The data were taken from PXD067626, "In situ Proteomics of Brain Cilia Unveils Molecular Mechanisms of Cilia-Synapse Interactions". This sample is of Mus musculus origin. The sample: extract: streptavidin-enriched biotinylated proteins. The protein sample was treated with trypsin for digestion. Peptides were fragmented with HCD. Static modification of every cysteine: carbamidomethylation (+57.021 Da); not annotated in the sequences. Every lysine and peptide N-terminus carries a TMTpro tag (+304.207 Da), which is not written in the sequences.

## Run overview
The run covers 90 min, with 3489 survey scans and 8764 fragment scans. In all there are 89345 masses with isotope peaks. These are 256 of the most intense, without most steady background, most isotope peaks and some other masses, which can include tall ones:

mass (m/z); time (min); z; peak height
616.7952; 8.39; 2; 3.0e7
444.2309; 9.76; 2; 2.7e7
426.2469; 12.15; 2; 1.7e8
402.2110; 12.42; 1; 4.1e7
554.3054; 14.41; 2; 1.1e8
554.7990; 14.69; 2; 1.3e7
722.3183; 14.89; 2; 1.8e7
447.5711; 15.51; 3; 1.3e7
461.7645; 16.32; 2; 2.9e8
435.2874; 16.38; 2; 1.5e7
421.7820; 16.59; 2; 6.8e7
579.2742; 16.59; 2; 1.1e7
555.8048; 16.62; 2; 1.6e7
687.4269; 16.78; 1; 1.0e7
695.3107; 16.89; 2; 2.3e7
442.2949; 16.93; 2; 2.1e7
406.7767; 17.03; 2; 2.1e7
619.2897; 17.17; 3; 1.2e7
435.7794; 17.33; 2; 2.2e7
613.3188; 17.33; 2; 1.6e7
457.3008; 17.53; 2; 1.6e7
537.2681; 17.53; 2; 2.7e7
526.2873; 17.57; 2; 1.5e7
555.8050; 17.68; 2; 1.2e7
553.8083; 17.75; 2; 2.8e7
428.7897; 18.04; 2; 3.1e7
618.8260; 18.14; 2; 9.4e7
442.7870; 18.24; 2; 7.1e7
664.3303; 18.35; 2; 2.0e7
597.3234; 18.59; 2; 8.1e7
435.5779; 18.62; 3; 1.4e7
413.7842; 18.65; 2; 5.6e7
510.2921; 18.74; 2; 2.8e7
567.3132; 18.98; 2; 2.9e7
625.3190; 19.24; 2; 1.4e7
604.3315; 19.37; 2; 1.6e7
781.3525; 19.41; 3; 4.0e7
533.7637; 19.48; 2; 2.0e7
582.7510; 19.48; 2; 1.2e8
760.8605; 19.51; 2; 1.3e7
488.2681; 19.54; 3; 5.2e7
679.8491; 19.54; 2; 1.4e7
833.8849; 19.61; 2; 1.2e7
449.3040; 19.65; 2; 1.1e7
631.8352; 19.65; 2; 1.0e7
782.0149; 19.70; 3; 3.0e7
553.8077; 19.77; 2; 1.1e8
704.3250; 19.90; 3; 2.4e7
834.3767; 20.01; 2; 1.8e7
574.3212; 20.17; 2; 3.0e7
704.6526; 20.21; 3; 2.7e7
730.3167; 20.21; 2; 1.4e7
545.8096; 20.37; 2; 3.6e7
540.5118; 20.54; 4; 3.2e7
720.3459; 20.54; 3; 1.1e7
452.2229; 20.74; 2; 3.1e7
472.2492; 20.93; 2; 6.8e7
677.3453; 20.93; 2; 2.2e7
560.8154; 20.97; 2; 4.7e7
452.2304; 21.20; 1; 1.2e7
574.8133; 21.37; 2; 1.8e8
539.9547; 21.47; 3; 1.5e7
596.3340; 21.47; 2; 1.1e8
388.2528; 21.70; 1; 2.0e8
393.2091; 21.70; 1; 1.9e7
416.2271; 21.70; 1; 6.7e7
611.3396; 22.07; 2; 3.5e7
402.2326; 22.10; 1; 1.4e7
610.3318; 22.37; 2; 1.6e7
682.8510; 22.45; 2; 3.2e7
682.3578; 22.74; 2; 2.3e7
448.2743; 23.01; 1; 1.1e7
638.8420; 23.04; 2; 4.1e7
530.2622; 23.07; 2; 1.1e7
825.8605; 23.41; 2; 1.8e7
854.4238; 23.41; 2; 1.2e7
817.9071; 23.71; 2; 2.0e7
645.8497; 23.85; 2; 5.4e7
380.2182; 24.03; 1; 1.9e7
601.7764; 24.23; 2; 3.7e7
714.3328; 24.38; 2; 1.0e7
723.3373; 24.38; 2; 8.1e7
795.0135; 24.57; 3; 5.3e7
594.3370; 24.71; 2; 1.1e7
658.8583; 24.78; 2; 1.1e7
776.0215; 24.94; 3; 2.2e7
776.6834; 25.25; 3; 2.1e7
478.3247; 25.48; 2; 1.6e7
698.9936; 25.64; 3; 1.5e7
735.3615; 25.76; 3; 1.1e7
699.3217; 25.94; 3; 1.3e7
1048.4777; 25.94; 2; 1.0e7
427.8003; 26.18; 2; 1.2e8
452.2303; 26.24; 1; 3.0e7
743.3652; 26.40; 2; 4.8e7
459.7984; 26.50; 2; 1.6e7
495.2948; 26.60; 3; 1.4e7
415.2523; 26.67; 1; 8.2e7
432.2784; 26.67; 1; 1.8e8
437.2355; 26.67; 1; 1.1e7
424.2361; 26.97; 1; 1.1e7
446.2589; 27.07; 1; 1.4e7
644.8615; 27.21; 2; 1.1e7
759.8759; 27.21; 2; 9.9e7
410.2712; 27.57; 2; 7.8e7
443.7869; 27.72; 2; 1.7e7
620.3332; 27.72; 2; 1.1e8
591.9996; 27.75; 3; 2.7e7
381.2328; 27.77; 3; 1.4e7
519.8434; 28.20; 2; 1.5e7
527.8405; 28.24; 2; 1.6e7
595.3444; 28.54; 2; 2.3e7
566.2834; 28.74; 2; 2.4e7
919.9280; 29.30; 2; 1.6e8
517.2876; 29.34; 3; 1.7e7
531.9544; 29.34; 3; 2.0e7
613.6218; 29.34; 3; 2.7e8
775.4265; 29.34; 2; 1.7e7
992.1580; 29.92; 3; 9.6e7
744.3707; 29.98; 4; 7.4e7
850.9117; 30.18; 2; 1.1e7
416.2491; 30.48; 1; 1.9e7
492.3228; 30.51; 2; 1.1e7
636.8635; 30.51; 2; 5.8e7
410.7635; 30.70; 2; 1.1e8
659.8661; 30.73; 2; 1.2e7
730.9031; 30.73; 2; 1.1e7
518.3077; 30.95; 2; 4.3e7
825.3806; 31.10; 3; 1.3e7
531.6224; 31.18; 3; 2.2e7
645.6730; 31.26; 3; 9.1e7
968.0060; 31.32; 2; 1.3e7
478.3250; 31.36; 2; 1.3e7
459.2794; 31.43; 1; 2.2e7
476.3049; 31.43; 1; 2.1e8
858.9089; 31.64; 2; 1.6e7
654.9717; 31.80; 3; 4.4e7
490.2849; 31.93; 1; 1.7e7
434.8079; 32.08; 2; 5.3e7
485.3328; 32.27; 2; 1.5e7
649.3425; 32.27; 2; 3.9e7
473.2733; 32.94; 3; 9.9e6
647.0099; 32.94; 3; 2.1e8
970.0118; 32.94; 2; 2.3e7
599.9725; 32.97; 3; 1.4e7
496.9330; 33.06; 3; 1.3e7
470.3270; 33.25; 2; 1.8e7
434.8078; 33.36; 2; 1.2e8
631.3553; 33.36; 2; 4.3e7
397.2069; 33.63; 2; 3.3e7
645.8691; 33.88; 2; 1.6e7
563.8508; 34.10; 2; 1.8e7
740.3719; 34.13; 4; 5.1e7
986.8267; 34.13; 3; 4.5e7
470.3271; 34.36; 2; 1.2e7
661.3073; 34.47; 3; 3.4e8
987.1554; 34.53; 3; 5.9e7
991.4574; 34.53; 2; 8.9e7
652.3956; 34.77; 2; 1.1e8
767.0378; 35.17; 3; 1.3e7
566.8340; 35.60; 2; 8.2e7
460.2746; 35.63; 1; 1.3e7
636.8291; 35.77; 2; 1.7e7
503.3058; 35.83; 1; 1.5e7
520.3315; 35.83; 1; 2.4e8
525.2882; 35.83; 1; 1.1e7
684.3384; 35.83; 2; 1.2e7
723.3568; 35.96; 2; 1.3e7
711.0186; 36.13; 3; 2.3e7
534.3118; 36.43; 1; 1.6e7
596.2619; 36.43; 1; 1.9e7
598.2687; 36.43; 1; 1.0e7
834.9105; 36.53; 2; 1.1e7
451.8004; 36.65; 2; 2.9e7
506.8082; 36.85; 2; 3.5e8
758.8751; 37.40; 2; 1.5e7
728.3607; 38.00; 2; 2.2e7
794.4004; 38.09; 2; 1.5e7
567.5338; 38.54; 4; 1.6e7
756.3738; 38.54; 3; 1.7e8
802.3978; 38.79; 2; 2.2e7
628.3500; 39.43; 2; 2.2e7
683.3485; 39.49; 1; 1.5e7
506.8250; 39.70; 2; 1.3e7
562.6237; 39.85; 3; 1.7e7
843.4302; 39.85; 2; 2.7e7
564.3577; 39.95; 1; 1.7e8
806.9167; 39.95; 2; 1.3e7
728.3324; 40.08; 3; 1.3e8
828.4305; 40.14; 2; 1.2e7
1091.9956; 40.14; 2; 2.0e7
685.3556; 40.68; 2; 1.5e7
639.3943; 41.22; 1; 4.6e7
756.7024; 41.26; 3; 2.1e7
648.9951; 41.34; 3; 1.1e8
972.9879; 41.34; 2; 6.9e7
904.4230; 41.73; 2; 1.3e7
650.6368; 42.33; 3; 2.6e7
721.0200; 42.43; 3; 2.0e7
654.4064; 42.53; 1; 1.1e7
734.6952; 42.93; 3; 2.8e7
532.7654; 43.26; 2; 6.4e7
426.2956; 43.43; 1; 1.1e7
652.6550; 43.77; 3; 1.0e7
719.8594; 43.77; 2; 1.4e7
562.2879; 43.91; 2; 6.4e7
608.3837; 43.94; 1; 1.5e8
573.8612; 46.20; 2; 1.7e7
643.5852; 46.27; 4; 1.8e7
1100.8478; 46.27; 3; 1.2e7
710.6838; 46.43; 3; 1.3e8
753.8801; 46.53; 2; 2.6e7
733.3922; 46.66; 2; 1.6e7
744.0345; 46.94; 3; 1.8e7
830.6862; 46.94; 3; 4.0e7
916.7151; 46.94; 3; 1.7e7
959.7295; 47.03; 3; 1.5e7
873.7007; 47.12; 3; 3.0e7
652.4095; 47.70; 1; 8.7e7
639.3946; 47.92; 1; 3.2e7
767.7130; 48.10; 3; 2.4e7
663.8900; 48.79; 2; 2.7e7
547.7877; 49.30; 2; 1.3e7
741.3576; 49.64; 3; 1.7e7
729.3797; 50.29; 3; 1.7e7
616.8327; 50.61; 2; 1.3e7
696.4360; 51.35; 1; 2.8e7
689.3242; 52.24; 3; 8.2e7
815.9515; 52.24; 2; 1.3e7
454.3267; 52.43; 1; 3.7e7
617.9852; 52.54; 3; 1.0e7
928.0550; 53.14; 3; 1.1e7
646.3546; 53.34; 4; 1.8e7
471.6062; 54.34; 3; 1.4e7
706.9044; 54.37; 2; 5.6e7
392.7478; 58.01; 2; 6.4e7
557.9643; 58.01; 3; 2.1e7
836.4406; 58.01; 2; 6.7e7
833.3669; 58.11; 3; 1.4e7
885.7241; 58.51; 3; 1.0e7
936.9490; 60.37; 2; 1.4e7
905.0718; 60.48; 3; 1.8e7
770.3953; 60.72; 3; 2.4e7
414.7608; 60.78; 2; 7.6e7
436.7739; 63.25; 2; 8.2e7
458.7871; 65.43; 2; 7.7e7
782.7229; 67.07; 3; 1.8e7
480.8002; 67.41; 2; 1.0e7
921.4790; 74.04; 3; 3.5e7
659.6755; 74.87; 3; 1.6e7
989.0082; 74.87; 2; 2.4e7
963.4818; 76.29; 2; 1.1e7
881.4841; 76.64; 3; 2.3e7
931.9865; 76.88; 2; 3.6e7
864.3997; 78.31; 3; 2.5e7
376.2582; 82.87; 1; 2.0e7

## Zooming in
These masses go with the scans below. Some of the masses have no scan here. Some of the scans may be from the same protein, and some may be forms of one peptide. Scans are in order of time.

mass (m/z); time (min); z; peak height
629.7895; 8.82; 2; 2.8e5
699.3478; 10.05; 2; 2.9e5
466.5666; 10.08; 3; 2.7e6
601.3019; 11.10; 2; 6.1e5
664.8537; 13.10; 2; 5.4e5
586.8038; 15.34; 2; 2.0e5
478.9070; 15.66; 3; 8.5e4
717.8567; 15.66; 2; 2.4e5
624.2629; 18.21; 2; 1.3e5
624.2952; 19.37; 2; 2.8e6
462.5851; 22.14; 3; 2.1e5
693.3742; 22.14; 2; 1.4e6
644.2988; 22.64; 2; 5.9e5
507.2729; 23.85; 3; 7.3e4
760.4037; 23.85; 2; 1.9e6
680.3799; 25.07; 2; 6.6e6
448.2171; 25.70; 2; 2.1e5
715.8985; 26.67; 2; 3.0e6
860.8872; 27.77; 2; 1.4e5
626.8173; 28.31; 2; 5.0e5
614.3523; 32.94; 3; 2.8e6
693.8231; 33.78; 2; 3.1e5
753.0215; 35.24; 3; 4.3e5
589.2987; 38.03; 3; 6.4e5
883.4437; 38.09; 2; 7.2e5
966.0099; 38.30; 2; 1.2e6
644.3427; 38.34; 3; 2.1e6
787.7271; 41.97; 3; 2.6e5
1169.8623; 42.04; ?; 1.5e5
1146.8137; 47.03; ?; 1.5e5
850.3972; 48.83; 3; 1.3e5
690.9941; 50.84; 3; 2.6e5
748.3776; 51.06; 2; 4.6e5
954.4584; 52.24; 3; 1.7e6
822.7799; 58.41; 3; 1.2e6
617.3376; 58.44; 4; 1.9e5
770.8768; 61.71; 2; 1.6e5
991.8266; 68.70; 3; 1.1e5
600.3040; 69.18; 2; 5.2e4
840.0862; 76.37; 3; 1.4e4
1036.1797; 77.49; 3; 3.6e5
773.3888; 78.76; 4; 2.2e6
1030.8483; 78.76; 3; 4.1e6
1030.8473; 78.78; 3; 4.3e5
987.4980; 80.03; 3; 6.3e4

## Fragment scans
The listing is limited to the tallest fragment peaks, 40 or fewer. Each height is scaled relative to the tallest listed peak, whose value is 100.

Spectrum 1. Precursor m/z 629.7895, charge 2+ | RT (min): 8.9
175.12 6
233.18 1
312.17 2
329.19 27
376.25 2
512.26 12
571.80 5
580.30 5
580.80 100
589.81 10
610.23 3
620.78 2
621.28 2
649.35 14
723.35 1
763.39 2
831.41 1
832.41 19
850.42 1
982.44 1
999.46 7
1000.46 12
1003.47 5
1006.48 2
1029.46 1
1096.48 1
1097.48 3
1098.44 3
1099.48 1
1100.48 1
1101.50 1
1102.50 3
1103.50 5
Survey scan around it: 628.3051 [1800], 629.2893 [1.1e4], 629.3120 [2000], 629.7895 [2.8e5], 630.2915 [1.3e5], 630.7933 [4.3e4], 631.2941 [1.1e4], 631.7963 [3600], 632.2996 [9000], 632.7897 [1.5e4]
Best match: ASADNS[+79.9663]PGR, probability 98%
Peaks accounted for:
y1 +R 175.12
y3 +PG 329.19
y5 +NS[+79.9663] 610.23
b1 +A 376.25
b4 +SAD 649.35
b5 +N 763.39
y3-17 312.17
y5-98 512.26
b6-98 832.41
p-98^2 580.80
p-18^2 620.78
p-17^2 621.28

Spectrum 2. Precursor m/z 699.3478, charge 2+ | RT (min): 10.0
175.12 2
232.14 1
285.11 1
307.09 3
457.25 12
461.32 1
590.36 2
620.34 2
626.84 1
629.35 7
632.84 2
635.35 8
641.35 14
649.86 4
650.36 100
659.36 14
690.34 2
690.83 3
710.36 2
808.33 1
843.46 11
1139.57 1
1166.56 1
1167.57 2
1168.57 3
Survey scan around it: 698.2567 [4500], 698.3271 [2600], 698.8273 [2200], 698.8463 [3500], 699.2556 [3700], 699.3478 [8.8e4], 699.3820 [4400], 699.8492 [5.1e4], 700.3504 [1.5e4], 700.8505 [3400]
Best match: REPSS[+79.9663]PQGR, probability 95%; else REPS[+79.9663]SPQGR, probability 5%
Peaks accounted for under the best match:
y1 +R 175.12
y2 +G 232.14
y4 +PQ 457.25
y7 +PSS[+79.9663] 808.33
b1 +R 461.32
b2 +E 590.36
y7-98 710.36
b5-98 843.46
p-98^2 650.36
p-18^2 690.34
p-17^2 690.83

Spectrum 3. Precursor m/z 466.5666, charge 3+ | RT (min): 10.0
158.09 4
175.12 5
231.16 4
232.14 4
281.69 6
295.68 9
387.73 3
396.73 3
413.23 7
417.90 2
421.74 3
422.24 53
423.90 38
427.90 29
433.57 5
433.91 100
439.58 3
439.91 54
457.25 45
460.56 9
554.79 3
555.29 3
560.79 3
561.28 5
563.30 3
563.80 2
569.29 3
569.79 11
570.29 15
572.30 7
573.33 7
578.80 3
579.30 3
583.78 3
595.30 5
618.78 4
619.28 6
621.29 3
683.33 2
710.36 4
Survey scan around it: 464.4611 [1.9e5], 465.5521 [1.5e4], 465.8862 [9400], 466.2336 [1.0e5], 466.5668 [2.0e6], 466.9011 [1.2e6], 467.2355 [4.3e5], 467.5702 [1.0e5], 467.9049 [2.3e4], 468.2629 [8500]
Same neutral mass as scan 2, at another charge and at about the same time. Shared peaks include scan 2's y1, y2 and y4.
Best match: REPSS[+79.9663]PQGR, probability 98%
Peaks accounted for:
y1 +R 175.12
y2 +G 232.14
y4 +PQ 457.25
b1^2 +R 231.16
b2^2 +E 295.68
b4^2 +PS 387.73
b7^2 +S[+79.9663]PQ 583.78
y1-17 158.09
y7-98 710.36
b2-17 573.33
b5-98^2 422.24
b8-98^2 563.30
p-98^3 433.91
p-18^3 460.56

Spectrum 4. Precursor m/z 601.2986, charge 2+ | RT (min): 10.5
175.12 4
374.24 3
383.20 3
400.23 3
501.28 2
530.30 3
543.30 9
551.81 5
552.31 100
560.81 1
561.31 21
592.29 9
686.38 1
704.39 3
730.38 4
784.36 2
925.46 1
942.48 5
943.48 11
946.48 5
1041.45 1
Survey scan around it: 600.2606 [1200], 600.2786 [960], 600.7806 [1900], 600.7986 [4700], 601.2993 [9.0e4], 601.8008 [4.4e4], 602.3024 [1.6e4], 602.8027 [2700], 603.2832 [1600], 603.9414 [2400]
Best match: S[+79.9663]GTATPQR, probability 90%
Peaks accounted for:
y1 +R 175.12
y3 +PQ 400.23
y4 +T 501.28
y7 +GTA 730.38
y3-17 383.20
b5-98 704.39
b5-18 784.36
p-98^2 552.31
p-18^2 592.29

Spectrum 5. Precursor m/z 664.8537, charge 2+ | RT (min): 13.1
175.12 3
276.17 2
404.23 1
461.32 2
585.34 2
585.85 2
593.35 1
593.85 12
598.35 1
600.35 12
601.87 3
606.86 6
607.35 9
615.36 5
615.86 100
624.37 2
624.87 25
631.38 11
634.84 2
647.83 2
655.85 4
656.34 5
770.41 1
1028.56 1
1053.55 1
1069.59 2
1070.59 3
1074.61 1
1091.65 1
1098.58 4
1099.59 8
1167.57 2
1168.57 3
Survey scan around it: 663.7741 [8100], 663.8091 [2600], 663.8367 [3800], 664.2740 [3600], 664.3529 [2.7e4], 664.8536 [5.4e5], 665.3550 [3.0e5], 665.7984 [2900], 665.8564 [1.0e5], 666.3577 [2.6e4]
Best match: RTS[+79.9663]PVQTR, probability 95%
Peaks accounted for:
y1 +R 175.12
y2 +T 276.17
y3 +Q 404.23
y5 +PV 600.35
b1 +R 461.32
b6 1053.55
y7-98 770.41
b3-98 631.38
p-98^2 615.86
p-18^2 655.85
p-17^2 656.34

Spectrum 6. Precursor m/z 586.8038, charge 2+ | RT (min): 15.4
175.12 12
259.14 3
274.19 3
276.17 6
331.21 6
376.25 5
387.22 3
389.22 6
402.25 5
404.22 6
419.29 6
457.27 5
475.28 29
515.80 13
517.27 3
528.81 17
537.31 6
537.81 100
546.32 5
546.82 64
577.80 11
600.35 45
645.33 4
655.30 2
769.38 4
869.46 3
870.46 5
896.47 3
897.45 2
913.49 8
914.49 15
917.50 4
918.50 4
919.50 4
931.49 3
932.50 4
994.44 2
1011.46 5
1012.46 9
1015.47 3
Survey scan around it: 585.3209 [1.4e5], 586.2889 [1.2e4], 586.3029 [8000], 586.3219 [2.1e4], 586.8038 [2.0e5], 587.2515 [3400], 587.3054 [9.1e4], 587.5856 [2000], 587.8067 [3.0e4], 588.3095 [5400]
Compared with scan 5, this peptide measures about 156.10 Da lighter. Shared peaks include scan 5's y1, y2, y3 and y5.
Best match: TS[+79.9663]PVQTR, probability 95%
Peaks accounted for:
y1 +R 175.12
y2 +T 276.17
y3 +Q 404.22
y5 +PV 600.35
b4 769.38
y2-17 259.14
b2-98 475.28
p-98^2 537.81
p-18^2 577.80

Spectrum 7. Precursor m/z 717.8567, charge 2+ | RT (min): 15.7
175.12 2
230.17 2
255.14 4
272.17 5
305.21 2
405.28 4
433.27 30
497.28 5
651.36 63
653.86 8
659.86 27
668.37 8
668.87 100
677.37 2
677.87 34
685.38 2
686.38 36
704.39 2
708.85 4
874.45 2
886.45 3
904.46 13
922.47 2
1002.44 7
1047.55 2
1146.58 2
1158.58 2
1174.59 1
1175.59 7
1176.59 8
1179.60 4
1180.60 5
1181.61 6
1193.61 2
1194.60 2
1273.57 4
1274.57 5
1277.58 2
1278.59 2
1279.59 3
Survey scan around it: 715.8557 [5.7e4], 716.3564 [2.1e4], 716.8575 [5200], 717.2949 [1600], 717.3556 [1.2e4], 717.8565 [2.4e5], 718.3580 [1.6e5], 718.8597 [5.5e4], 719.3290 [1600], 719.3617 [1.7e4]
Best match: QPSS[+79.9663]PGPQPR, probability 95%; else QPS[+79.9663]SPGPQPR, probability 5%
Peaks accounted for under the best match:
y1 +R 175.12
y2 +P 272.17
y4 +PQ 497.28
y6 +PG 651.36
y9 +PSS[+79.9663] 1002.44
b1 +Q 433.27
y2-17 255.14
y9-98 904.46
b4-98 686.38
a1 405.28
p-98^2 668.87
p-18^2 708.85
whole tag 305.21

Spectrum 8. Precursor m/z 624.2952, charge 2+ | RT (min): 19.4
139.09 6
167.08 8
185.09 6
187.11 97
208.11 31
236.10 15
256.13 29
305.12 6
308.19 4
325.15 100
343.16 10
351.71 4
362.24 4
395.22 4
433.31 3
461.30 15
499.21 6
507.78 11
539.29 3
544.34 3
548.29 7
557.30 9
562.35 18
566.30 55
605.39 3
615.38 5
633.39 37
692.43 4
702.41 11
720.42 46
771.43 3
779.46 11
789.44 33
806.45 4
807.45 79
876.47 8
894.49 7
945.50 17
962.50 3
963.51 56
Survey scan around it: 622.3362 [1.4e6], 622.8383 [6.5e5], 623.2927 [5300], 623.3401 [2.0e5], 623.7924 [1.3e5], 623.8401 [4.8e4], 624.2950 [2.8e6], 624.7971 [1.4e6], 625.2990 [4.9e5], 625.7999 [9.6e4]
Best match: GVTASSSS[+79.9663]PA, probability 99%
Peaks accounted for:
y2 +PA 187.11
b1 +G 362.24
b2 +V 461.30
b3 +T 562.35
b4 +A 633.39
b5 +S 720.42
b6 +S 807.45
b7 +S 894.49
y3-98 256.13
y4-98 343.16
b3-18 544.34
b4-18 615.38
b5-18 702.41
b6-18 789.44
b7-18 876.47
b8-98 963.51
a2 433.31
a4 605.39
a5 692.43
a6 779.46

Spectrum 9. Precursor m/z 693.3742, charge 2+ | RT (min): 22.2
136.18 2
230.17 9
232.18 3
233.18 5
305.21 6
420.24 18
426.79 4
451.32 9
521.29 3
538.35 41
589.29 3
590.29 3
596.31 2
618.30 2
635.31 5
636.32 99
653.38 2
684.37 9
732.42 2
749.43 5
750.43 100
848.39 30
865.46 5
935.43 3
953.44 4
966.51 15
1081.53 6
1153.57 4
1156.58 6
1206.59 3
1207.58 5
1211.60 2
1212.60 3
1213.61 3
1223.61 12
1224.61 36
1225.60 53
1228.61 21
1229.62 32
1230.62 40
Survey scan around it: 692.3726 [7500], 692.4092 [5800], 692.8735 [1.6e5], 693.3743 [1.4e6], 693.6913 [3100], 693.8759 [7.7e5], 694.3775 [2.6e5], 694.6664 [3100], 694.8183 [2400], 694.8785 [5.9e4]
Best match: DTDPDSK, probability 99%
Peaks accounted for:
y1 +K 451.32
y2 +S 538.35
y3 +D 653.38
y4 +P 750.43
y5 +D 865.46
y6 +T 966.51
b1 +D 420.24
b2 +T 521.29
b3 +D 636.32
b5 +PD 848.39
b6 +S 935.43
y4-18 732.42
b3-18 618.30
p-18^2 684.37
whole tag 305.21

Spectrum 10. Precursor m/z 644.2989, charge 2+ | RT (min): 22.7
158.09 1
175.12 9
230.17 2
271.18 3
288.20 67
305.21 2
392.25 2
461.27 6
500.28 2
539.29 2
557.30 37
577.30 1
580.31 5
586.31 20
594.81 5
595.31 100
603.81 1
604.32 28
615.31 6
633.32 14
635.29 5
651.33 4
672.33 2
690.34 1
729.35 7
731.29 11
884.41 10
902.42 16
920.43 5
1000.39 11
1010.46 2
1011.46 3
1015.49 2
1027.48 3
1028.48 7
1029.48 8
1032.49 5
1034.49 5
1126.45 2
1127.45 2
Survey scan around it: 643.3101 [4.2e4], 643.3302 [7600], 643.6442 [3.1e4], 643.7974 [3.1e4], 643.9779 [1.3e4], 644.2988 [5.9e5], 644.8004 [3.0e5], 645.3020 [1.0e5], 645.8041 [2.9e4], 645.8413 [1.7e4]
Best match: SS[+79.9663]GDGPDLR, probability 98%
Peaks accounted for:
y1 +R 175.12
y2 +L 288.20
y4 +PD 500.28
y5 +G 557.30
y6 +D 672.33
y7 +G 729.35
b1 +S 392.25
b4 +S[+79.9663]GD 731.29
b7 +GPD 1000.39
y1-17 158.09
y2-17 271.18
y5-18 539.29
b2-98 461.27
b4-98 633.32
b5-98 690.34
b7-98 902.42
b8-98 1015.49
p-98^2 595.31
p-18^2 635.29
whole tag 305.21

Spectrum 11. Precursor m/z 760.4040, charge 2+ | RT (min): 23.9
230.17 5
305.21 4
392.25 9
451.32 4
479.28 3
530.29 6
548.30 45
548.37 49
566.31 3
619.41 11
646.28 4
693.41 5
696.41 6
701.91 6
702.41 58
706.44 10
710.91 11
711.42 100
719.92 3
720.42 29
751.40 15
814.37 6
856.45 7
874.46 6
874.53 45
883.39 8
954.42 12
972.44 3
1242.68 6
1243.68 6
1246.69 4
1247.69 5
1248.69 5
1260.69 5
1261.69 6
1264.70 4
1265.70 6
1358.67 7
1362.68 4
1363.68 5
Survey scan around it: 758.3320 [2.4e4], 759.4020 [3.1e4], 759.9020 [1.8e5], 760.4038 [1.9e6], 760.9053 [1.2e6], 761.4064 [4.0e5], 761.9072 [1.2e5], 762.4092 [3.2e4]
Best match: SSS[+79.9663]PASAPK, probability 98%
Peaks accounted for:
y1 +K 451.32
y2 +P 548.37
y3 +A 619.41
y4 +S 706.44
y6 +PA 874.53
b1 +S 392.25
b2 +S 479.28
b3 +S[+79.9663] 646.28
b5 +PA 814.37
b7 +SA 972.44
b3-98 548.30
b6-18 883.39
b7-98 874.46
b7-18 954.42
p-98^2 711.42
p-18^2 751.40
whole tag 305.21

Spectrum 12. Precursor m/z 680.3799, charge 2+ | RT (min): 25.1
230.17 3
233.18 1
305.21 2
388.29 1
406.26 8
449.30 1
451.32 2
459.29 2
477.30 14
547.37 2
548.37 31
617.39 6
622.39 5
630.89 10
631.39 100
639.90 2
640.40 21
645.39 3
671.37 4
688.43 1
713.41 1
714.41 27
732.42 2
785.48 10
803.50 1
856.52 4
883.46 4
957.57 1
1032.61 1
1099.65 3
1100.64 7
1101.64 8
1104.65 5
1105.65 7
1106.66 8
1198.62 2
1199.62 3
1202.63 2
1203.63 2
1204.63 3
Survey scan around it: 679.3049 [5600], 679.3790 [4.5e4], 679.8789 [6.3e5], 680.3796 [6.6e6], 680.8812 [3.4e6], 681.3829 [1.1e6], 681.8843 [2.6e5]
Best match: TAPAS[+79.9663]PK, probability 99%
Peaks accounted for:
y1 +K 451.32
y2 +P 548.37
y5 +PAS[+79.9663] 883.46
b1 +T 406.26
b2 +A 477.30
b4 +PA 645.39
y3-98 617.39
y4-98 688.43
y5-98 785.48
y6-98 856.52
b2-18 459.29
b5-98 714.41
a2 449.30
p-98^2 631.39
p-18^2 671.37
whole tag 305.21

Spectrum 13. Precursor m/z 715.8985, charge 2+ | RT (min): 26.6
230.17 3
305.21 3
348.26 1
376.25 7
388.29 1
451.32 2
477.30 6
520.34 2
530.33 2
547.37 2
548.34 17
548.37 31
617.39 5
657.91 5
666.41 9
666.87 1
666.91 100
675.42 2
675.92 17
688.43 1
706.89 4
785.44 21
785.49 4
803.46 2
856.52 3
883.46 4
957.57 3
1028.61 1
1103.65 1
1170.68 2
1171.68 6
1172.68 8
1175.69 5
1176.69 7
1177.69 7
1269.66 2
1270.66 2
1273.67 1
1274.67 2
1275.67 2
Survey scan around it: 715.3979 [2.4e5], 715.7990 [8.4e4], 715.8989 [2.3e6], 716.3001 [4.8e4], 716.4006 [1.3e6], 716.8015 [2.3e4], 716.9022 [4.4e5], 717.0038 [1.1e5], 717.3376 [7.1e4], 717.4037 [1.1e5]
Against scan 12, this peptide measures about 71.04 Da heavier. The peaks in common include that scan's y1, y2 and y5. Moved by the same mass: scan 12's b1 to 477.30 (b2 here), b2 to 548.34 (b3 here).
Best match: ATAPAS[+79.9663]PK, probability 99%
Peaks accounted for:
y1 +K 451.32
y2 +P 548.37
y5 +PAS[+79.9663] 883.46
b1 +A 376.25
b2 +T 477.30
b3 +A 548.34
y3-98 617.39
y4-98 688.43
y6-98 856.52
y7-98 957.57
b3-18 530.33
a1 348.26
a3 520.34
p-98^2 666.91
p-18^2 706.89
whole tag 305.21

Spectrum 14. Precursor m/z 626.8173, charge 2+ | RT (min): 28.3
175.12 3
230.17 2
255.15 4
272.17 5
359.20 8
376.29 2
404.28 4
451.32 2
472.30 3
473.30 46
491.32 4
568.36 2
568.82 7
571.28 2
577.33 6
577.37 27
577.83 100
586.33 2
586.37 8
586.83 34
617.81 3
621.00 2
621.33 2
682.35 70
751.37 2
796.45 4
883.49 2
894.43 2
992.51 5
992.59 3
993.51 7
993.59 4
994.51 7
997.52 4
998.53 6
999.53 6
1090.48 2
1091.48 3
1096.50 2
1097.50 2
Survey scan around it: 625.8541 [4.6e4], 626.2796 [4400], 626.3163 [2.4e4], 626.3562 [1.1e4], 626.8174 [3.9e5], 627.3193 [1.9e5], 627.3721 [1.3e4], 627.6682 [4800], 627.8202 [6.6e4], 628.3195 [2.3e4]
Best match: VS[+79.9663]PPESPR, probability 99%
Peaks accounted for:
y1 +R 175.12
y2 +P 272.17
y3 +S 359.20
y6 +PPE 682.35
b1 +V 404.28
b2 +S[+79.9663] 571.28
b5 +PPE 894.43
y2-17 255.15
y7-98 751.37
b2-98 473.30
b5-98 796.45
b6-98 883.49
a1 376.29
p-98^2 577.83
p-18^2 617.81

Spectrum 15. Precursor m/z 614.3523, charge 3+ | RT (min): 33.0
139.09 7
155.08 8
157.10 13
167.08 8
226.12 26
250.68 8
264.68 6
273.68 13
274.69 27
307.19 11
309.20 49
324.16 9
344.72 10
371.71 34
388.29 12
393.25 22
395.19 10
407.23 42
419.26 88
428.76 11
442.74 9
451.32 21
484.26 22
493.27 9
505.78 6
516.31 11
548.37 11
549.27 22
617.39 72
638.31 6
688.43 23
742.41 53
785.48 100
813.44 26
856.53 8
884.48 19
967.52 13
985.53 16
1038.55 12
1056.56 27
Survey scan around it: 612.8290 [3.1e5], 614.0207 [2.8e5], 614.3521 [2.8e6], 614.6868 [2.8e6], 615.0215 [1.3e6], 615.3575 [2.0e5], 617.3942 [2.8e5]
Best match: NPPEAATAPAS[-18.0106]PK, probability 90%
Peaks accounted for:
y1 +K 451.32
y2 +P 548.37
y2^2 274.69
y3 +S[-18.0106] 617.39
y3^2 309.20
y4 +A 688.43
y4^2 344.72
y5 +P 785.48
y5^2 393.25
y6 +A 856.53
y6^2 428.76
b1 +N 419.26
b2 +P 516.31
b4 +PE 742.41
b5 +A 813.44
b6 +A 884.48
b7 +T 985.53
b8 +A 1056.56
b7-18 967.52
b8-18 1038.55
int S[-18.0106]P-28 139.09
int S[-18.0106]P 167.08
int PPE 324.16
int PPEA 395.19

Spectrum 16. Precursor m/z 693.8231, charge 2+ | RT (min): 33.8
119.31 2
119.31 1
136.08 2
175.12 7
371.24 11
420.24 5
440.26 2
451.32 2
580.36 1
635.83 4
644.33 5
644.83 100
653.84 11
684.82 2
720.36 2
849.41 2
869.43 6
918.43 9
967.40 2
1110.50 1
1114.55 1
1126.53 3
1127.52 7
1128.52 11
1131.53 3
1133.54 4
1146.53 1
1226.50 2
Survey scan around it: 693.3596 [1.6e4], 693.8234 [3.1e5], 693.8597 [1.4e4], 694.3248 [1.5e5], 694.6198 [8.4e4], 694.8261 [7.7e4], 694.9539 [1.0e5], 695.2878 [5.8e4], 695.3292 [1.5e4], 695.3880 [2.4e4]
Best match: DWNES[+79.9663]PVR, probability 99%
Peaks accounted for:
y1 +R 175.12
y3 +PV 371.24
y7 967.40
b1 +D 420.24
b3 +WN 720.36
b4 +E 849.41
y4-98 440.26
y7-98 869.43
b5-98 918.43
b7-98 1114.55
p-98^2 644.83
p-18^2 684.82

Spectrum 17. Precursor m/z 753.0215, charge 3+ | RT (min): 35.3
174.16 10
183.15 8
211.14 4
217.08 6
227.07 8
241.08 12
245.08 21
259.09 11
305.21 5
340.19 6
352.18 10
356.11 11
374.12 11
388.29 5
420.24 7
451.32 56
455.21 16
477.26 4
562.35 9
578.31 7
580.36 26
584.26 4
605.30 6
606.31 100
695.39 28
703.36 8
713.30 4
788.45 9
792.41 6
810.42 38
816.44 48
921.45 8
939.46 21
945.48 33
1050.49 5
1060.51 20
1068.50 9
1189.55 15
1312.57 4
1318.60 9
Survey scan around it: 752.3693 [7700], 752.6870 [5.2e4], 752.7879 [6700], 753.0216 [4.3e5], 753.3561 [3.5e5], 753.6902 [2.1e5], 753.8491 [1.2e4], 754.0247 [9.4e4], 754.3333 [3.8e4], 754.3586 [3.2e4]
Best match: DGEPIEN[+0.9840]EEEDDEK, probability 99%
Peaks accounted for:
y1 +K 451.32
y2 +E 580.36
y3 +D 695.39
y4 +D 810.42
y5 +E 939.46
y6 +E 1068.50
y8 +N[+0.9840]E 1312.57
b1 +D 420.24
b2 +G 477.26
b3 +E 606.31
b4 +P 703.36
b5 +I 816.44
b6 +E 945.48
b7 +N[+0.9840] 1060.51
b8 +E 1189.55
b9 +E 1318.60
y2-18 562.35
y4-18 792.41
y5-18 921.45
y6-18 1050.49
a3 578.31
a5 788.45
int PI-28 183.15
int PI 211.14
int EN[+0.9840]-28 217.08
int EN[+0.9840]-18 227.07
int EE-18 241.08
int EN[+0.9840] 245.08
int EE 259.09
int EPI 340.19
int EN[+0.9840]E-18 356.11
int EN[+0.9840]E 374.12
int PIEN[+0.9840] 455.21
int PIEN[+0.9840]E 584.26
int PIEN[+0.9840]EE 713.30
whole tag 305.21

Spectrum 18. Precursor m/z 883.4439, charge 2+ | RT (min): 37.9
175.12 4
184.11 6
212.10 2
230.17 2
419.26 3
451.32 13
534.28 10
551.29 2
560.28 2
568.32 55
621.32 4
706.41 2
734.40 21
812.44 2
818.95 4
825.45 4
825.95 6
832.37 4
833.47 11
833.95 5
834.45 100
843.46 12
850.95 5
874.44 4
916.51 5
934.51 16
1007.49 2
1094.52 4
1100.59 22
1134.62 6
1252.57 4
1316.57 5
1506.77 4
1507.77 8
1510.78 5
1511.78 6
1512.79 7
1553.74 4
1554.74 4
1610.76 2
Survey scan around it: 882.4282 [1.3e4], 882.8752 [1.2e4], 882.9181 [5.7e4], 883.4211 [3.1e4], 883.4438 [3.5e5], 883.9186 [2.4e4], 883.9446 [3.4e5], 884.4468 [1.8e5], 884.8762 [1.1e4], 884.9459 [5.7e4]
Best match: NDSIVTPS[+79.9663]PPQAR, probability 98%
Peaks accounted for:
y1 +R 175.12
y5 568.32
y7 +PS[+79.9663] 832.37
b1 +N 419.26
b2 +D 534.28
b3 +S 621.32
b4 +I 734.40
b5 +V 833.47
b6 +T 934.51
y5-17 551.29
y11-98 1134.62
b6-18 916.51
b8-98 1100.59
a4 706.41
p-98^2 834.45
p-18^2 874.44

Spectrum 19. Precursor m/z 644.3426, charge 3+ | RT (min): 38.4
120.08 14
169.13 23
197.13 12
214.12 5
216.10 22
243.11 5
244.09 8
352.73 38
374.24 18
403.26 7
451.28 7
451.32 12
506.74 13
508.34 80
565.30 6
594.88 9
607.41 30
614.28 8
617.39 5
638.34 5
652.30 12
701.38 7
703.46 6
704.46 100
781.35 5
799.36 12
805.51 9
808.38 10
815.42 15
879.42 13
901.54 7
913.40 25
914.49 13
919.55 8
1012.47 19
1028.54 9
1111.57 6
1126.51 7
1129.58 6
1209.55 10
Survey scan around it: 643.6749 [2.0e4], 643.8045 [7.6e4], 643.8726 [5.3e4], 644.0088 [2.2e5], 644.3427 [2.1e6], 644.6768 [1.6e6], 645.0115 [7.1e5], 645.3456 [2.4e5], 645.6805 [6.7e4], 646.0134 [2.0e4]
Best match: S[+79.9663]PTENVNTPVGK, probability 99%
Peaks accounted for:
y1 +K 451.32
y2 +G 508.34
y3 +V 607.41
y4 +P 704.46
y4^2 352.73
y5 +T 805.51
y5^2 403.26
y6 +N 919.55
b4 799.36
b5 +N 913.40
b6 +V 1012.47
b7 +N 1126.51
y6-18 901.54
y6-18^2 451.28
b3-18 652.30
b4-98 701.38
b4-18 781.35
b5-98 815.42
b6-98 914.49
b7-98 1028.54
b8-98 1129.58
b8-18 1209.55
p-18^3 638.34
int PV-28 169.13
int PV 197.13
int NV 214.12
int NT 216.10
int EN 244.09

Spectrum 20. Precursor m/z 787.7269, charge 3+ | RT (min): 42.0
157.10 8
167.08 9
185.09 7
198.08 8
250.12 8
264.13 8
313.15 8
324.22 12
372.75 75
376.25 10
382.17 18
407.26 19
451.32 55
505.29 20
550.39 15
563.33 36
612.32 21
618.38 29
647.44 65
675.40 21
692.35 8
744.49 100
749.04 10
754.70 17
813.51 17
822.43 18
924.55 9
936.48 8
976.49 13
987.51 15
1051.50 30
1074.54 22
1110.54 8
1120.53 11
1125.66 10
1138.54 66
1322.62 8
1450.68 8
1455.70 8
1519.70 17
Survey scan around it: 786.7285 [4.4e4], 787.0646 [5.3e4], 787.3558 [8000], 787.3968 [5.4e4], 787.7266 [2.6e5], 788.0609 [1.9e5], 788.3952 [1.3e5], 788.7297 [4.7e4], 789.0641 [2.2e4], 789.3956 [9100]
Best match: AELGM[+15.9949]NDSPSQS[+79.9663]PPVK, probability 99%
Peaks accounted for:
y1 +K 451.32
y2 +V 550.39
y3 +P 647.44
y3^2 324.22
y4 +P 744.49
y4^2 372.75
y8^2 612.32
b1 +A 376.25
b2 +E 505.29
b3 +L 618.38
b4 +G 675.40
b5 +M[+15.9949] 822.43
b6 +N 936.48
b7 +D 1051.50
b8 +S 1138.54
b10 +PS 1322.62
b11 +Q 1450.68
y5-98 813.51
y5-98^2 407.26
y8-98 1125.66
y8-98^2 563.33
b7-64 987.51
b8-64 1074.54
b8-18 1120.53
b12-98 1519.70
a8 1110.54
int SP-28 157.10
int SP-18 167.08
int SP 185.09
int PSQ 313.15

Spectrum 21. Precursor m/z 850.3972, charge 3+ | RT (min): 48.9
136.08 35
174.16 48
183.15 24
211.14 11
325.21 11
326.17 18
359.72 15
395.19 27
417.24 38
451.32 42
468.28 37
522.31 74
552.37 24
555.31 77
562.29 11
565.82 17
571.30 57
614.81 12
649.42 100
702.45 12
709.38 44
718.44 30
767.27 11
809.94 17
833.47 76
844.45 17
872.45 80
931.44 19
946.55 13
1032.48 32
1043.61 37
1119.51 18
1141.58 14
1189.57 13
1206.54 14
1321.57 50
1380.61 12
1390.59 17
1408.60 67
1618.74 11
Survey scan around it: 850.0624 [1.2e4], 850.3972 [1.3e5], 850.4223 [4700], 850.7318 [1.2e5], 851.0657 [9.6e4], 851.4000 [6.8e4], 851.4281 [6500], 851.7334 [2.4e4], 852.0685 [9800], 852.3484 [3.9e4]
Best match: YSPGYCSSDSPLDS[+79.9663]PTK, probability 99%
Peaks accounted for:
y1 +K 451.32
y2 +T 552.37
y3 +P 649.42
y3^2 325.21
y5 +DS[+79.9663] 931.44
y7 +PL 1141.58
y7^2 571.30
y8^2 +S 614.81
b1 +Y 468.28
b2 +S 555.31
b4 +PG 709.38
b5 +Y 872.45
b6 +C 1032.48
b7 +S 1119.51
b8 +S 1206.54
b9 +D 1321.57
b10 +S 1408.60
b12 +PL 1618.74
y4-98 718.44
y4-98^2 359.72
y5-98 833.47
y5-98^2 417.24
y6-98 946.55
y7-98 1043.61
y7-98^2 522.31
y7-18^2 562.29
y8-98^2 565.82
b10-18 1390.59
a5 844.45
a10 1380.61
int PL-28 183.15
int PL 211.14
int PLD 326.17
Imm-Y 136.08

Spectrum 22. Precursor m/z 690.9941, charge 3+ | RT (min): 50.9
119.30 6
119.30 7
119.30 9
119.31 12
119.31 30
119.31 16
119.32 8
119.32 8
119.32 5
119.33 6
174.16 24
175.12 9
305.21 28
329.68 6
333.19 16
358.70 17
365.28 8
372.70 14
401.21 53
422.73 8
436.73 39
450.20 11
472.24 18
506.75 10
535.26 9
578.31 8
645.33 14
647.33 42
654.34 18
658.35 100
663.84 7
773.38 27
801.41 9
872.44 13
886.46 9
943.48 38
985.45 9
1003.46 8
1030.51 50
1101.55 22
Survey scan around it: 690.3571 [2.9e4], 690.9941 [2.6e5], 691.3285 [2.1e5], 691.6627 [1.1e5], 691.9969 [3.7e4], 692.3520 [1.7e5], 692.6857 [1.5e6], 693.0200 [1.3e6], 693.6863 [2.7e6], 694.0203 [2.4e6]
Best match: DSAS[+79.9663]PGAASGLDPLDSAR, probability 98%
Peaks accounted for:
y1 +R 175.12
y3 +SA 333.19
y6 +PLD 658.35
y6^2 329.68
y7 +D 773.38
y8 +L 886.46
y9 +G 943.48
y9^2 472.24
y10 +S 1030.51
y11 +A 1101.55
y14^2 +PGA 663.84
b3 +DSA 578.31
y10-18^2 506.75
b4-98 647.33
b6-98 801.41
b7-98 872.44
whole tag 305.21

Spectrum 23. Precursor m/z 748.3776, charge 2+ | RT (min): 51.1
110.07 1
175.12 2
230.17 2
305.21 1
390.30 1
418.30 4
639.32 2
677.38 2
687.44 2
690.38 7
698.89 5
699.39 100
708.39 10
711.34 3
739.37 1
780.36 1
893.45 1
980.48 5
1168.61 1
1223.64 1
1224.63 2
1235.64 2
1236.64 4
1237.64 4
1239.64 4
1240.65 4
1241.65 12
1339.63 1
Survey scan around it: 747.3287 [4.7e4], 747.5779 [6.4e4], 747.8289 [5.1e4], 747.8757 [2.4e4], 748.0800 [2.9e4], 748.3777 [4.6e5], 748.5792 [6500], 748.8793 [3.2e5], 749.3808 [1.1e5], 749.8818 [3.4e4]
Best match: ISIS[+79.9663]TSGGSFR, probability 85%
Peaks accounted for:
y1 +R 175.12
y7 711.34
b1 +I 418.30
y8-98 780.36
y9-98 893.45
y10-98 980.48
b4-98 687.44
b10-98 1223.64
a1 390.30
p-98^2 699.39
p-18^2 739.37
whole tag 305.21

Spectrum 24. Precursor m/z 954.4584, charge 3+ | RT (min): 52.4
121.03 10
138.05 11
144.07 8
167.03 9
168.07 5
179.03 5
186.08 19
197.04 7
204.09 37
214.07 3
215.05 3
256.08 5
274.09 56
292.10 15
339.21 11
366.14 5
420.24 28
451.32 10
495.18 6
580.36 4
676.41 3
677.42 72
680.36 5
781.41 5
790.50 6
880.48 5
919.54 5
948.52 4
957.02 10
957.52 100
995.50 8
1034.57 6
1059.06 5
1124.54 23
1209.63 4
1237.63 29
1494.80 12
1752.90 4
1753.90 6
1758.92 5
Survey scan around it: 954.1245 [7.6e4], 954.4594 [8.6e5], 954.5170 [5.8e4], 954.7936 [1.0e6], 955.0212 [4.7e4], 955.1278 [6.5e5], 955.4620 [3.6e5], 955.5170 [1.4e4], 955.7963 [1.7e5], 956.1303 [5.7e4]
Best match: DPYT[+947.3230]VDEIPEK, probability 90%
Peaks accounted for:
y1 +K 451.32
y2 +E 580.36
y3 +P 677.42
y3^2 339.21
y4 +I 790.50
y5 +E 919.54
y6 +D 1034.57
y10 1494.80
b1 +D 420.24
b3 +PY 680.36
b4 +T 781.41
b5 +V 880.48
b6 +D 995.50
b7 +E 1124.54
b8 +I 1237.63
a8 1209.63
HexNAc fragment oxonium 138.05
HexNAc fragment oxonium 144.07
HexNAc-2H2O oxonium 168.07
HexNAc-H2O oxonium 186.08
HexNAc oxonium 204.09
NeuAc-H2O oxonium 274.09
NeuAc oxonium 292.10
HexHexNAc oxonium 366.14
Y0^2 957.52
Y1^2 1059.06

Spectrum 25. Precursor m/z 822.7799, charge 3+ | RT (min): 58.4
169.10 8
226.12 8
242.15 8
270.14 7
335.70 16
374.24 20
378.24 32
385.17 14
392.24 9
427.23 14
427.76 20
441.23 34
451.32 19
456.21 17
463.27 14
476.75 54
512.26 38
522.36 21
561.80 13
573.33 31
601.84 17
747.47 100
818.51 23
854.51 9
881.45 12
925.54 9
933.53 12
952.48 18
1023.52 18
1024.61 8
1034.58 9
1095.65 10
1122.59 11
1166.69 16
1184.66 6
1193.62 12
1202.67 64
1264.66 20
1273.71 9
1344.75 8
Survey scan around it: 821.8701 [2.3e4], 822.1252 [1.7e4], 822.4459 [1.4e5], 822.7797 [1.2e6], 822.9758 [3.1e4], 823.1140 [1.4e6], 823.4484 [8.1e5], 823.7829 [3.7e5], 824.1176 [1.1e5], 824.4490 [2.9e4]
Best match: GAAS[+79.9663]PLAAVAAPATDAPQAK, probability 99%
Peaks accounted for:
y1 +K 451.32
y2 +A 522.36
y4 +PQ 747.47
y4^2 374.24
y5 +A 818.51
y6 +D 933.53
y7 +T 1034.58
y9 +PA 1202.67
y9^2 601.84
y10 +A 1273.71
y11 +A 1344.75
b6 881.45
b7 +A 952.48
b8 +A 1023.52
b9 +V 1122.59
b10 +A 1193.62
b11 +A 1264.66
y9-18 1184.66
b4-98 573.33
b7-98 854.51
b8-98 925.54
b9-98 1024.61
b10-98 1095.65
b11-98 1166.69
int AP 169.10
int PQ 226.12
int AAV 242.15
int PAT 270.14
int PATD 385.17
int PATDA 456.21

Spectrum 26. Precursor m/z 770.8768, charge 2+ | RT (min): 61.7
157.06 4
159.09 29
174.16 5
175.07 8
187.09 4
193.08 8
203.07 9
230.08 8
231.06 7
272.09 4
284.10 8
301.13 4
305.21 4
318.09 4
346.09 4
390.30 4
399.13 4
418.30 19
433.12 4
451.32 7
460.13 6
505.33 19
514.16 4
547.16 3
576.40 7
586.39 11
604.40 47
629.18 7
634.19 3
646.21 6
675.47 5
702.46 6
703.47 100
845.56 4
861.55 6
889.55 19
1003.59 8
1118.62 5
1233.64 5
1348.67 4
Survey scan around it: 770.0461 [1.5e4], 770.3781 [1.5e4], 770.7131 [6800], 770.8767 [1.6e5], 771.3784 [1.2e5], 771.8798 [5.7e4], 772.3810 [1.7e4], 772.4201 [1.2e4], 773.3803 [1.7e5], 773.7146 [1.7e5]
Best match: ISVVWNDDDSS, probability 99%
Peaks accounted for:
y2 +SS 193.08
b1 +I 418.30
b2 +S 505.33
b3 +V 604.40
b4 +V 703.47
b5 +W 889.55
b6 +N 1003.59
b7 +D 1118.62
b8 +D 1233.64
b9 +D 1348.67
y2-18 175.07
y6-18 634.19
b3-18 586.39
a1 390.30
a3 576.40
a4 675.47
a5 861.55
int DS 203.07
int ND 230.08
int DD 231.06
int WN 301.13
int DDS 318.09
int DDD 346.09
int DDDS 433.12
int NDDD 460.13
Imm-W 159.09
whole tag 305.21

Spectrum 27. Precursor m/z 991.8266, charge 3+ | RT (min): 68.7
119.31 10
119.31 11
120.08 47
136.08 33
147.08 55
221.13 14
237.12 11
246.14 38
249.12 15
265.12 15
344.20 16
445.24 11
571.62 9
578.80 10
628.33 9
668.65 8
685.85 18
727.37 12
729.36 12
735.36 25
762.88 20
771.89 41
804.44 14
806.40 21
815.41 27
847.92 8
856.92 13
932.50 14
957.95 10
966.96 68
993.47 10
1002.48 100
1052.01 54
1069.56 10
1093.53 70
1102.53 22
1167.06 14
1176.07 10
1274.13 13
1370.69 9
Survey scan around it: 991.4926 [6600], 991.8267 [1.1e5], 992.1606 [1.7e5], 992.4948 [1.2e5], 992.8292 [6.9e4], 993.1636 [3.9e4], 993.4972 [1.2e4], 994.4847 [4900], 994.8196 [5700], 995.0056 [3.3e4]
Best match: QELEQHSVDTASTSDAVTFITYVQ, probability 99%
Peaks accounted for:
y1 +Q 147.08
y2 +V 246.14
b4 804.44
b5 +Q 932.50
b6 +H 1069.56
b7^2 +S 578.80
b8^2 +V 628.33
b9 +D 1370.69
b9^2 685.85
b11^2 +TA 771.89
b12^2 +S 815.41
b15^2 +TSD 966.96
b16^2 +A 1002.48
b17^2 +V 1052.01
b18^2 +T 1102.53
b19^2 +F 1176.07
b10-18^2 727.37
b11-18^2 762.88
b12-18^2 806.40
b13-18^2 856.92
b15-18^2 957.95
b16-18^2 993.47
b18-18^2 1093.53
b19-18^2 1167.06
b21-18^2 1274.13
int TF-28 221.13
int TY-28 237.12
int TF 249.12
int TY 265.12
Imm-F 120.08
Imm-Y 136.08

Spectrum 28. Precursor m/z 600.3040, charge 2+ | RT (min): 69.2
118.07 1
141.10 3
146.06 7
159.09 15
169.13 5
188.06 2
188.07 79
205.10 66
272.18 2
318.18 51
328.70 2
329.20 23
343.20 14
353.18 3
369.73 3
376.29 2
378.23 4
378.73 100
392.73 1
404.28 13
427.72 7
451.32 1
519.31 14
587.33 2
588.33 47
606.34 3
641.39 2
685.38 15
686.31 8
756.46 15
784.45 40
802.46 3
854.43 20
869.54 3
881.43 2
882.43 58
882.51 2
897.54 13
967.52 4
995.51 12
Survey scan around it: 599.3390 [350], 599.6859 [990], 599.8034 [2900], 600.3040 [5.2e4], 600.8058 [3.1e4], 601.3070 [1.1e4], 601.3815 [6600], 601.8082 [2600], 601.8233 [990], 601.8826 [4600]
Best match: VDS[+79.9663]PVLW, probability 99%
Peaks accounted for:
y1 +W 205.10
y2 +L 318.18
b1 +V 404.28
b2 +D 519.31
b3 +S[+79.9663] 686.31
b5 +PV 882.43
b6 +L 995.51
b3-98 588.33
b4-98 685.38
b5-98 784.45
b6-98 897.54
a1 376.29
a5 854.43
a6 967.52
Imm-W 159.09

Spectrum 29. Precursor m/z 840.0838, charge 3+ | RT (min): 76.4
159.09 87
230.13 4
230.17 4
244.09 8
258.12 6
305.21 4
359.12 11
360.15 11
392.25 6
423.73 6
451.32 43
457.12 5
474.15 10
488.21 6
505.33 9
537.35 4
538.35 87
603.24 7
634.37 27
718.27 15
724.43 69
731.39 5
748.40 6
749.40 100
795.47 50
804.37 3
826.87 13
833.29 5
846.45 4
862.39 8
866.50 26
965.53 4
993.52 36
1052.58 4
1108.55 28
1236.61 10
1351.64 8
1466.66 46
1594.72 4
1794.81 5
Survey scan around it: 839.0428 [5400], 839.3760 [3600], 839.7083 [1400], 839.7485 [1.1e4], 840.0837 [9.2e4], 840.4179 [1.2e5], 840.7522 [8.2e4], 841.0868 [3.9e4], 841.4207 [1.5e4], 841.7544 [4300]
Best match: SIEDPFDQDDWAAWSK, probability 99%
Peaks accounted for:
y1 +K 451.32
y2 +S 538.35
y3 +W 724.43
y4 +A 795.47
y5 +A 866.50
y6 +W 1052.58
b1 +S 392.25
b2 +I 505.33
b3 +E 634.37
b4 +D 749.40
b5 +P 846.45
b6 +F 993.52
b7 +D 1108.55
b8 +Q 1236.61
b9 +D 1351.64
b10 +D 1466.66
b13 +WAA 1794.81
b4-18 731.39
a6 965.53
int WA-28 230.13
int DQ 244.09
int WA 258.12
int DQD 359.12
int DPF 360.15
int DQDD 474.15
int PFDQ 488.21
int PFDQD 603.24
int PFDQDD 718.27
Imm-W 159.09
whole tag 305.21

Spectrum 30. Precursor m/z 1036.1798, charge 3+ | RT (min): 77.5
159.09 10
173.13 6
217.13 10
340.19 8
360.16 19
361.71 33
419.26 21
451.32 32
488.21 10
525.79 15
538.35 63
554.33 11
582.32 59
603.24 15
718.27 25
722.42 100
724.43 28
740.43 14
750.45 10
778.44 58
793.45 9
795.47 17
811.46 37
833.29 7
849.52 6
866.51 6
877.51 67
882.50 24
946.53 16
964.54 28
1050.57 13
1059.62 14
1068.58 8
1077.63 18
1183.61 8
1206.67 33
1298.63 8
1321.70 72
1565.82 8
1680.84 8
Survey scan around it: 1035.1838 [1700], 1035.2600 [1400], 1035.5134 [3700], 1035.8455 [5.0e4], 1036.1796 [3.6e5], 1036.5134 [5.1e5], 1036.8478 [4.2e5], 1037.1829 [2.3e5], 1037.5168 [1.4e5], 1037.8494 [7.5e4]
Best match: NYPVVSIEDPFDQDDWAAW[+15.9949]SK, probability 65%; else NYPVVSIEDPFDQDDW[+15.9949]AAWSK, probability 10%
Peaks accounted for under the best match:
y1 +K 451.32
y2 +S 538.35
y3 +W[+15.9949] 740.43
y4 +A 811.46
y5 +A 882.50
y6 +W 1068.58
y7 +D 1183.61
y8 +D 1298.63
b1 +N 419.26
b2 +Y 582.32
b4 +PV 778.44
b5 +V 877.51
b6 +S 964.54
b7 +I 1077.63
b8 +E 1206.67
b9 +D 1321.70
b11 +PF 1565.82
b12 +D 1680.84
y3-18 722.42
y3-18^2 361.71
y4-18 793.45
y6-18 1050.57
y6-18^2 525.79
b6-18 946.53
b7-18 1059.62
a2 554.33
a4 750.45
a5 849.52
int DPF 360.16
int PFDQ 488.21
int PFDQD 603.24
int PFDQDD 718.27
Imm-W 159.09

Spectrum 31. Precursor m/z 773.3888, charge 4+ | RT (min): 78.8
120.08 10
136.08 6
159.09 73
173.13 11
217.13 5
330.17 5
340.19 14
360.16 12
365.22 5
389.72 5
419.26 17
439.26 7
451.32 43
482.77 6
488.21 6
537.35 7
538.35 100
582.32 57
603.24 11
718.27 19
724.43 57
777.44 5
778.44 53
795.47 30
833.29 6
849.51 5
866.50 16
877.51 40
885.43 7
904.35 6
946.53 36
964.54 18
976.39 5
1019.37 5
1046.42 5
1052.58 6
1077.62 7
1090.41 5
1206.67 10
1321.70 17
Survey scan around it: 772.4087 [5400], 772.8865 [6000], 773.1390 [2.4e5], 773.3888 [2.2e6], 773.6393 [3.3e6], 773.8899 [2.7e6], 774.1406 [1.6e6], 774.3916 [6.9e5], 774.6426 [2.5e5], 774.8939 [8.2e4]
Against scan 29, the neutral mass is about 572.30 Da heavier. Shared peaks include scan 29's y1, y2, y3, y4, y5 and y6. Moved by the same mass: scan 29's b1 to 964.54 (b6 here), b2 to 1077.62 (b7 here), b3 to 1206.67 (b8 here), b4 to 1321.70 (b9 here).
Best match: NYPVVSIEDPFDQDDWAAWSK, probability 99%
Peaks accounted for:
y1 +K 451.32
y2 +S 538.35
y3 +W 724.43
y4 +A 795.47
y5 +A 866.50
y6 +W 1052.58
y12^2 885.43
b1 +N 419.26
b2 +Y 582.32
b4 +PV 778.44
b5 +V 877.51
b6 +S 964.54
b7 +I 1077.62
b8 +E 1206.67
b9 +D 1321.70
y4-17^2 389.72
b6-18 946.53
a5 849.51
int SIE 330.17
int DPF 360.16
int PFDQ 488.21
int PFDQD 603.24
int PFDQDD 718.27
Imm-F 120.08
Imm-Y 136.08
Imm-W 159.09

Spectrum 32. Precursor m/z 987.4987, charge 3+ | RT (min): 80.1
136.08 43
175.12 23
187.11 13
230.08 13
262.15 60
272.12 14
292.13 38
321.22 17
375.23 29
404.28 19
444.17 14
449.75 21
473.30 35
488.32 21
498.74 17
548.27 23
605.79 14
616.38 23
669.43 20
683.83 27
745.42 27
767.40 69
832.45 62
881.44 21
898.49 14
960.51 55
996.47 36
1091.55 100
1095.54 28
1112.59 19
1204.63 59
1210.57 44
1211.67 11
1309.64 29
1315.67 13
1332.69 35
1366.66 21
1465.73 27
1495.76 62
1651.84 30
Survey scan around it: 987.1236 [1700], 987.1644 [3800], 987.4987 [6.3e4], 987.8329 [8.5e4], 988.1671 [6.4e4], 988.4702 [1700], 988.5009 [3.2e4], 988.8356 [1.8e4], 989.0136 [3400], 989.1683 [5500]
Best match: VS[+79.9663]PVNDVDVGVYQLMQSEQLLSR, probability 99%
Peaks accounted for:
y1 +R 175.12
y2 +S 262.15
y3 +L 375.23
y4 +L 488.32
y5 +Q 616.38
y6 +E 745.42
y7 +S 832.45
y8 +Q 960.51
y9 +M 1091.55
y10 +L 1204.63
y11 +Q 1332.69
y12 +Y 1495.76
y14 +GV 1651.84
b1 +V 404.28
b4 +S[+79.9663]PV 767.40
b5 +N 881.44
b6 +D 996.47
b7 +V 1095.54
b8 +D 1210.57
b9 +V 1309.64
b10 +G 1366.66
b11 +V 1465.73
y11-17 1315.67
b2-98 473.30
b4-98 669.43
b6-98 898.49
b8-98 1112.59
int ND 230.08
int DVG 272.12
int YQ 292.13
int NDVD 444.17
Imm-Y 136.08

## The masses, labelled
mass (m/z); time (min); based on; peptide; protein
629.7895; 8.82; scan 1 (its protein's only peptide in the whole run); ASADNS[+79.9663]PGR; Arhgap39 (rests on one peptide)
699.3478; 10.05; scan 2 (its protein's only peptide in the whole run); REPSS[+79.9663]PQGR (site uncertain); Madd (rests on one peptide)
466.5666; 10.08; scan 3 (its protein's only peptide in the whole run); REPSS[+79.9663]PQGR; Madd (rests on one peptide)
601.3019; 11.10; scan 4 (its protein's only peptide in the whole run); S[+79.9663]GTATPQR; Prkaa1 (rests on one peptide)
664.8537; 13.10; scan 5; RTS[+79.9663]PVQTR; Faf1
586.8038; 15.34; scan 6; TS[+79.9663]PVQTR; Faf1
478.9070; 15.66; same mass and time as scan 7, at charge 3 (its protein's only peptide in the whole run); QPSS[+79.9663]PGPQPR (site uncertain); Snta1 (rests on one peptide)
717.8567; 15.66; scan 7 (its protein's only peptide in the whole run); QPSS[+79.9663]PGPQPR (site uncertain); Snta1 (rests on one peptide)
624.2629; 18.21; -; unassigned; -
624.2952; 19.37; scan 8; GVTASSSS[+79.9663]PA; Ncam1
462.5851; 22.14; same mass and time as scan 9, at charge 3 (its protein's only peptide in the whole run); DTDPDSK; Septin6 (or a close relative) (rests on one peptide)
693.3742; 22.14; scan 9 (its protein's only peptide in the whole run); DTDPDSK; Septin6 (or a close relative) (rests on one peptide)
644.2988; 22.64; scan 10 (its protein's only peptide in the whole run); SS[+79.9663]GDGPDLR; Nos1 (rests on one peptide)
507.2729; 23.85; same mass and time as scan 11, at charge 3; SSS[+79.9663]PASAPK; Ncam1
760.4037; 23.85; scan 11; SSS[+79.9663]PASAPK; Ncam1
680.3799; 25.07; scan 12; TAPAS[+79.9663]PK; Ncam1
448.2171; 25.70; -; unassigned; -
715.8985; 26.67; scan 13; ATAPAS[+79.9663]PK; Ncam1
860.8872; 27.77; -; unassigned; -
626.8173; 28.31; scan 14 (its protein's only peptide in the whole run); VS[+79.9663]PPESPR; Rims1 (or a close relative) (rests on one peptide)
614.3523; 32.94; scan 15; NPPEAATAPAS[-18.0106]PK; Ncam1
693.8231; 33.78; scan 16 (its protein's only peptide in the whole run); DWNES[+79.9663]PVR; Myo9a (rests on one peptide)
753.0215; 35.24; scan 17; DGEPIEN[+0.9840]EEEDDEK; Ncam1
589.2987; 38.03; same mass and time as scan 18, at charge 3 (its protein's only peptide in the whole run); NDSIVTPS[+79.9663]PPQAR; Mff (rests on one peptide)
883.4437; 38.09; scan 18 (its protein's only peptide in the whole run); NDSIVTPS[+79.9663]PPQAR; Mff (rests on one peptide)
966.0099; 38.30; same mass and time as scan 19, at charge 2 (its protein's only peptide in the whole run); S[+79.9663]PTENVNTPVGK; Madd (rests on one peptide)
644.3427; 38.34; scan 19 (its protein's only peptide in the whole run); S[+79.9663]PTENVNTPVGK; Madd (rests on one peptide)
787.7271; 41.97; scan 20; AELGM[+15.9949]NDSPSQS[+79.9663]PPVK; Acss2
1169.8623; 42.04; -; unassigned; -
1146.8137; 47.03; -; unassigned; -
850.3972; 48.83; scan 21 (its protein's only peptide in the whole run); YSPGYCSSDSPLDS[+79.9663]PTK; Daglb (rests on one peptide)
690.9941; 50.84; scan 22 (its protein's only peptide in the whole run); DSAS[+79.9663]PGAASGLDPLDSAR; Hcn2 (rests on one peptide)
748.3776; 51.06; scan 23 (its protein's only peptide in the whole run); ISIS[+79.9663]TSGGSFR; KRT5 of Homo sapiens (or a close relative), a contaminant (rests on one peptide)
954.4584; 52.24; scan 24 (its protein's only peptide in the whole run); DPYT[+947.3230]VDEIPEK; Vcan (rests on one peptide)
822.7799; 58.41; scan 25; GAAS[+79.9663]PLAAVAAPATDAPQAK; Ncam1
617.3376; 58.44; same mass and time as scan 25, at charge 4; GAAS[+79.9663]PLAAVAAPATDAPQAK; Ncam1
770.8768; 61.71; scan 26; ISVVWNDDDSS; Ncam1
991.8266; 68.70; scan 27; QELEQHSVDTASTSDAVTFITYVQ; Dync1h1
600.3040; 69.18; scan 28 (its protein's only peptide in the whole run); VDS[+79.9663]PVLW; Osbpl6 (rests on one peptide)
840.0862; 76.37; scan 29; SIEDPFDQDDWAAWSK; Eno2
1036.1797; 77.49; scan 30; NYPVVSIEDPFDQDDWAAW[+15.9949]SK (uncertain); Eno2, if the peptide is right
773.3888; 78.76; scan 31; NYPVVSIEDPFDQDDWAAWSK; Eno2
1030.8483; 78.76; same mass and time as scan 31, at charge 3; NYPVVSIEDPFDQDDWAAWSK; Eno2
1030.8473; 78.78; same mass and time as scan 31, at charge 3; NYPVVSIEDPFDQDDWAAWSK; Eno2
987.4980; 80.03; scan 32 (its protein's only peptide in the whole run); VS[+79.9663]PVNDVDVGVYQLMQSEQLLSR; Chmp7 (rests on one peptide)

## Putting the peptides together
- Scans 2, 3 and 19: 2 peptides of MAP kinase-activating death domain protein (Madd, Q80U28). These scans cover residues 925-933 and 1058-1069 of its 1577 residues.
- Scans 5 and 6: 2 peptides of FAS-associated factor 1 (Faf1, P54731). These scans cover residues 267-274 of its 649 residues.
- Scans 8, 11, 12, 13, 15, 17, 25 and 26: 8 peptides of Neural cell adhesion molecule 1 (Ncam1, P13595). These scans cover residues 69-79, 250-263, 880-893, 955-974 and 995-1007 of its 1115 residues.
- Scans 29 and 31: 2 peptides of Gamma-enolase (Eno2, P17183). These scans cover residues 286-306 of its 434 residues. Scan 30 may belong here too.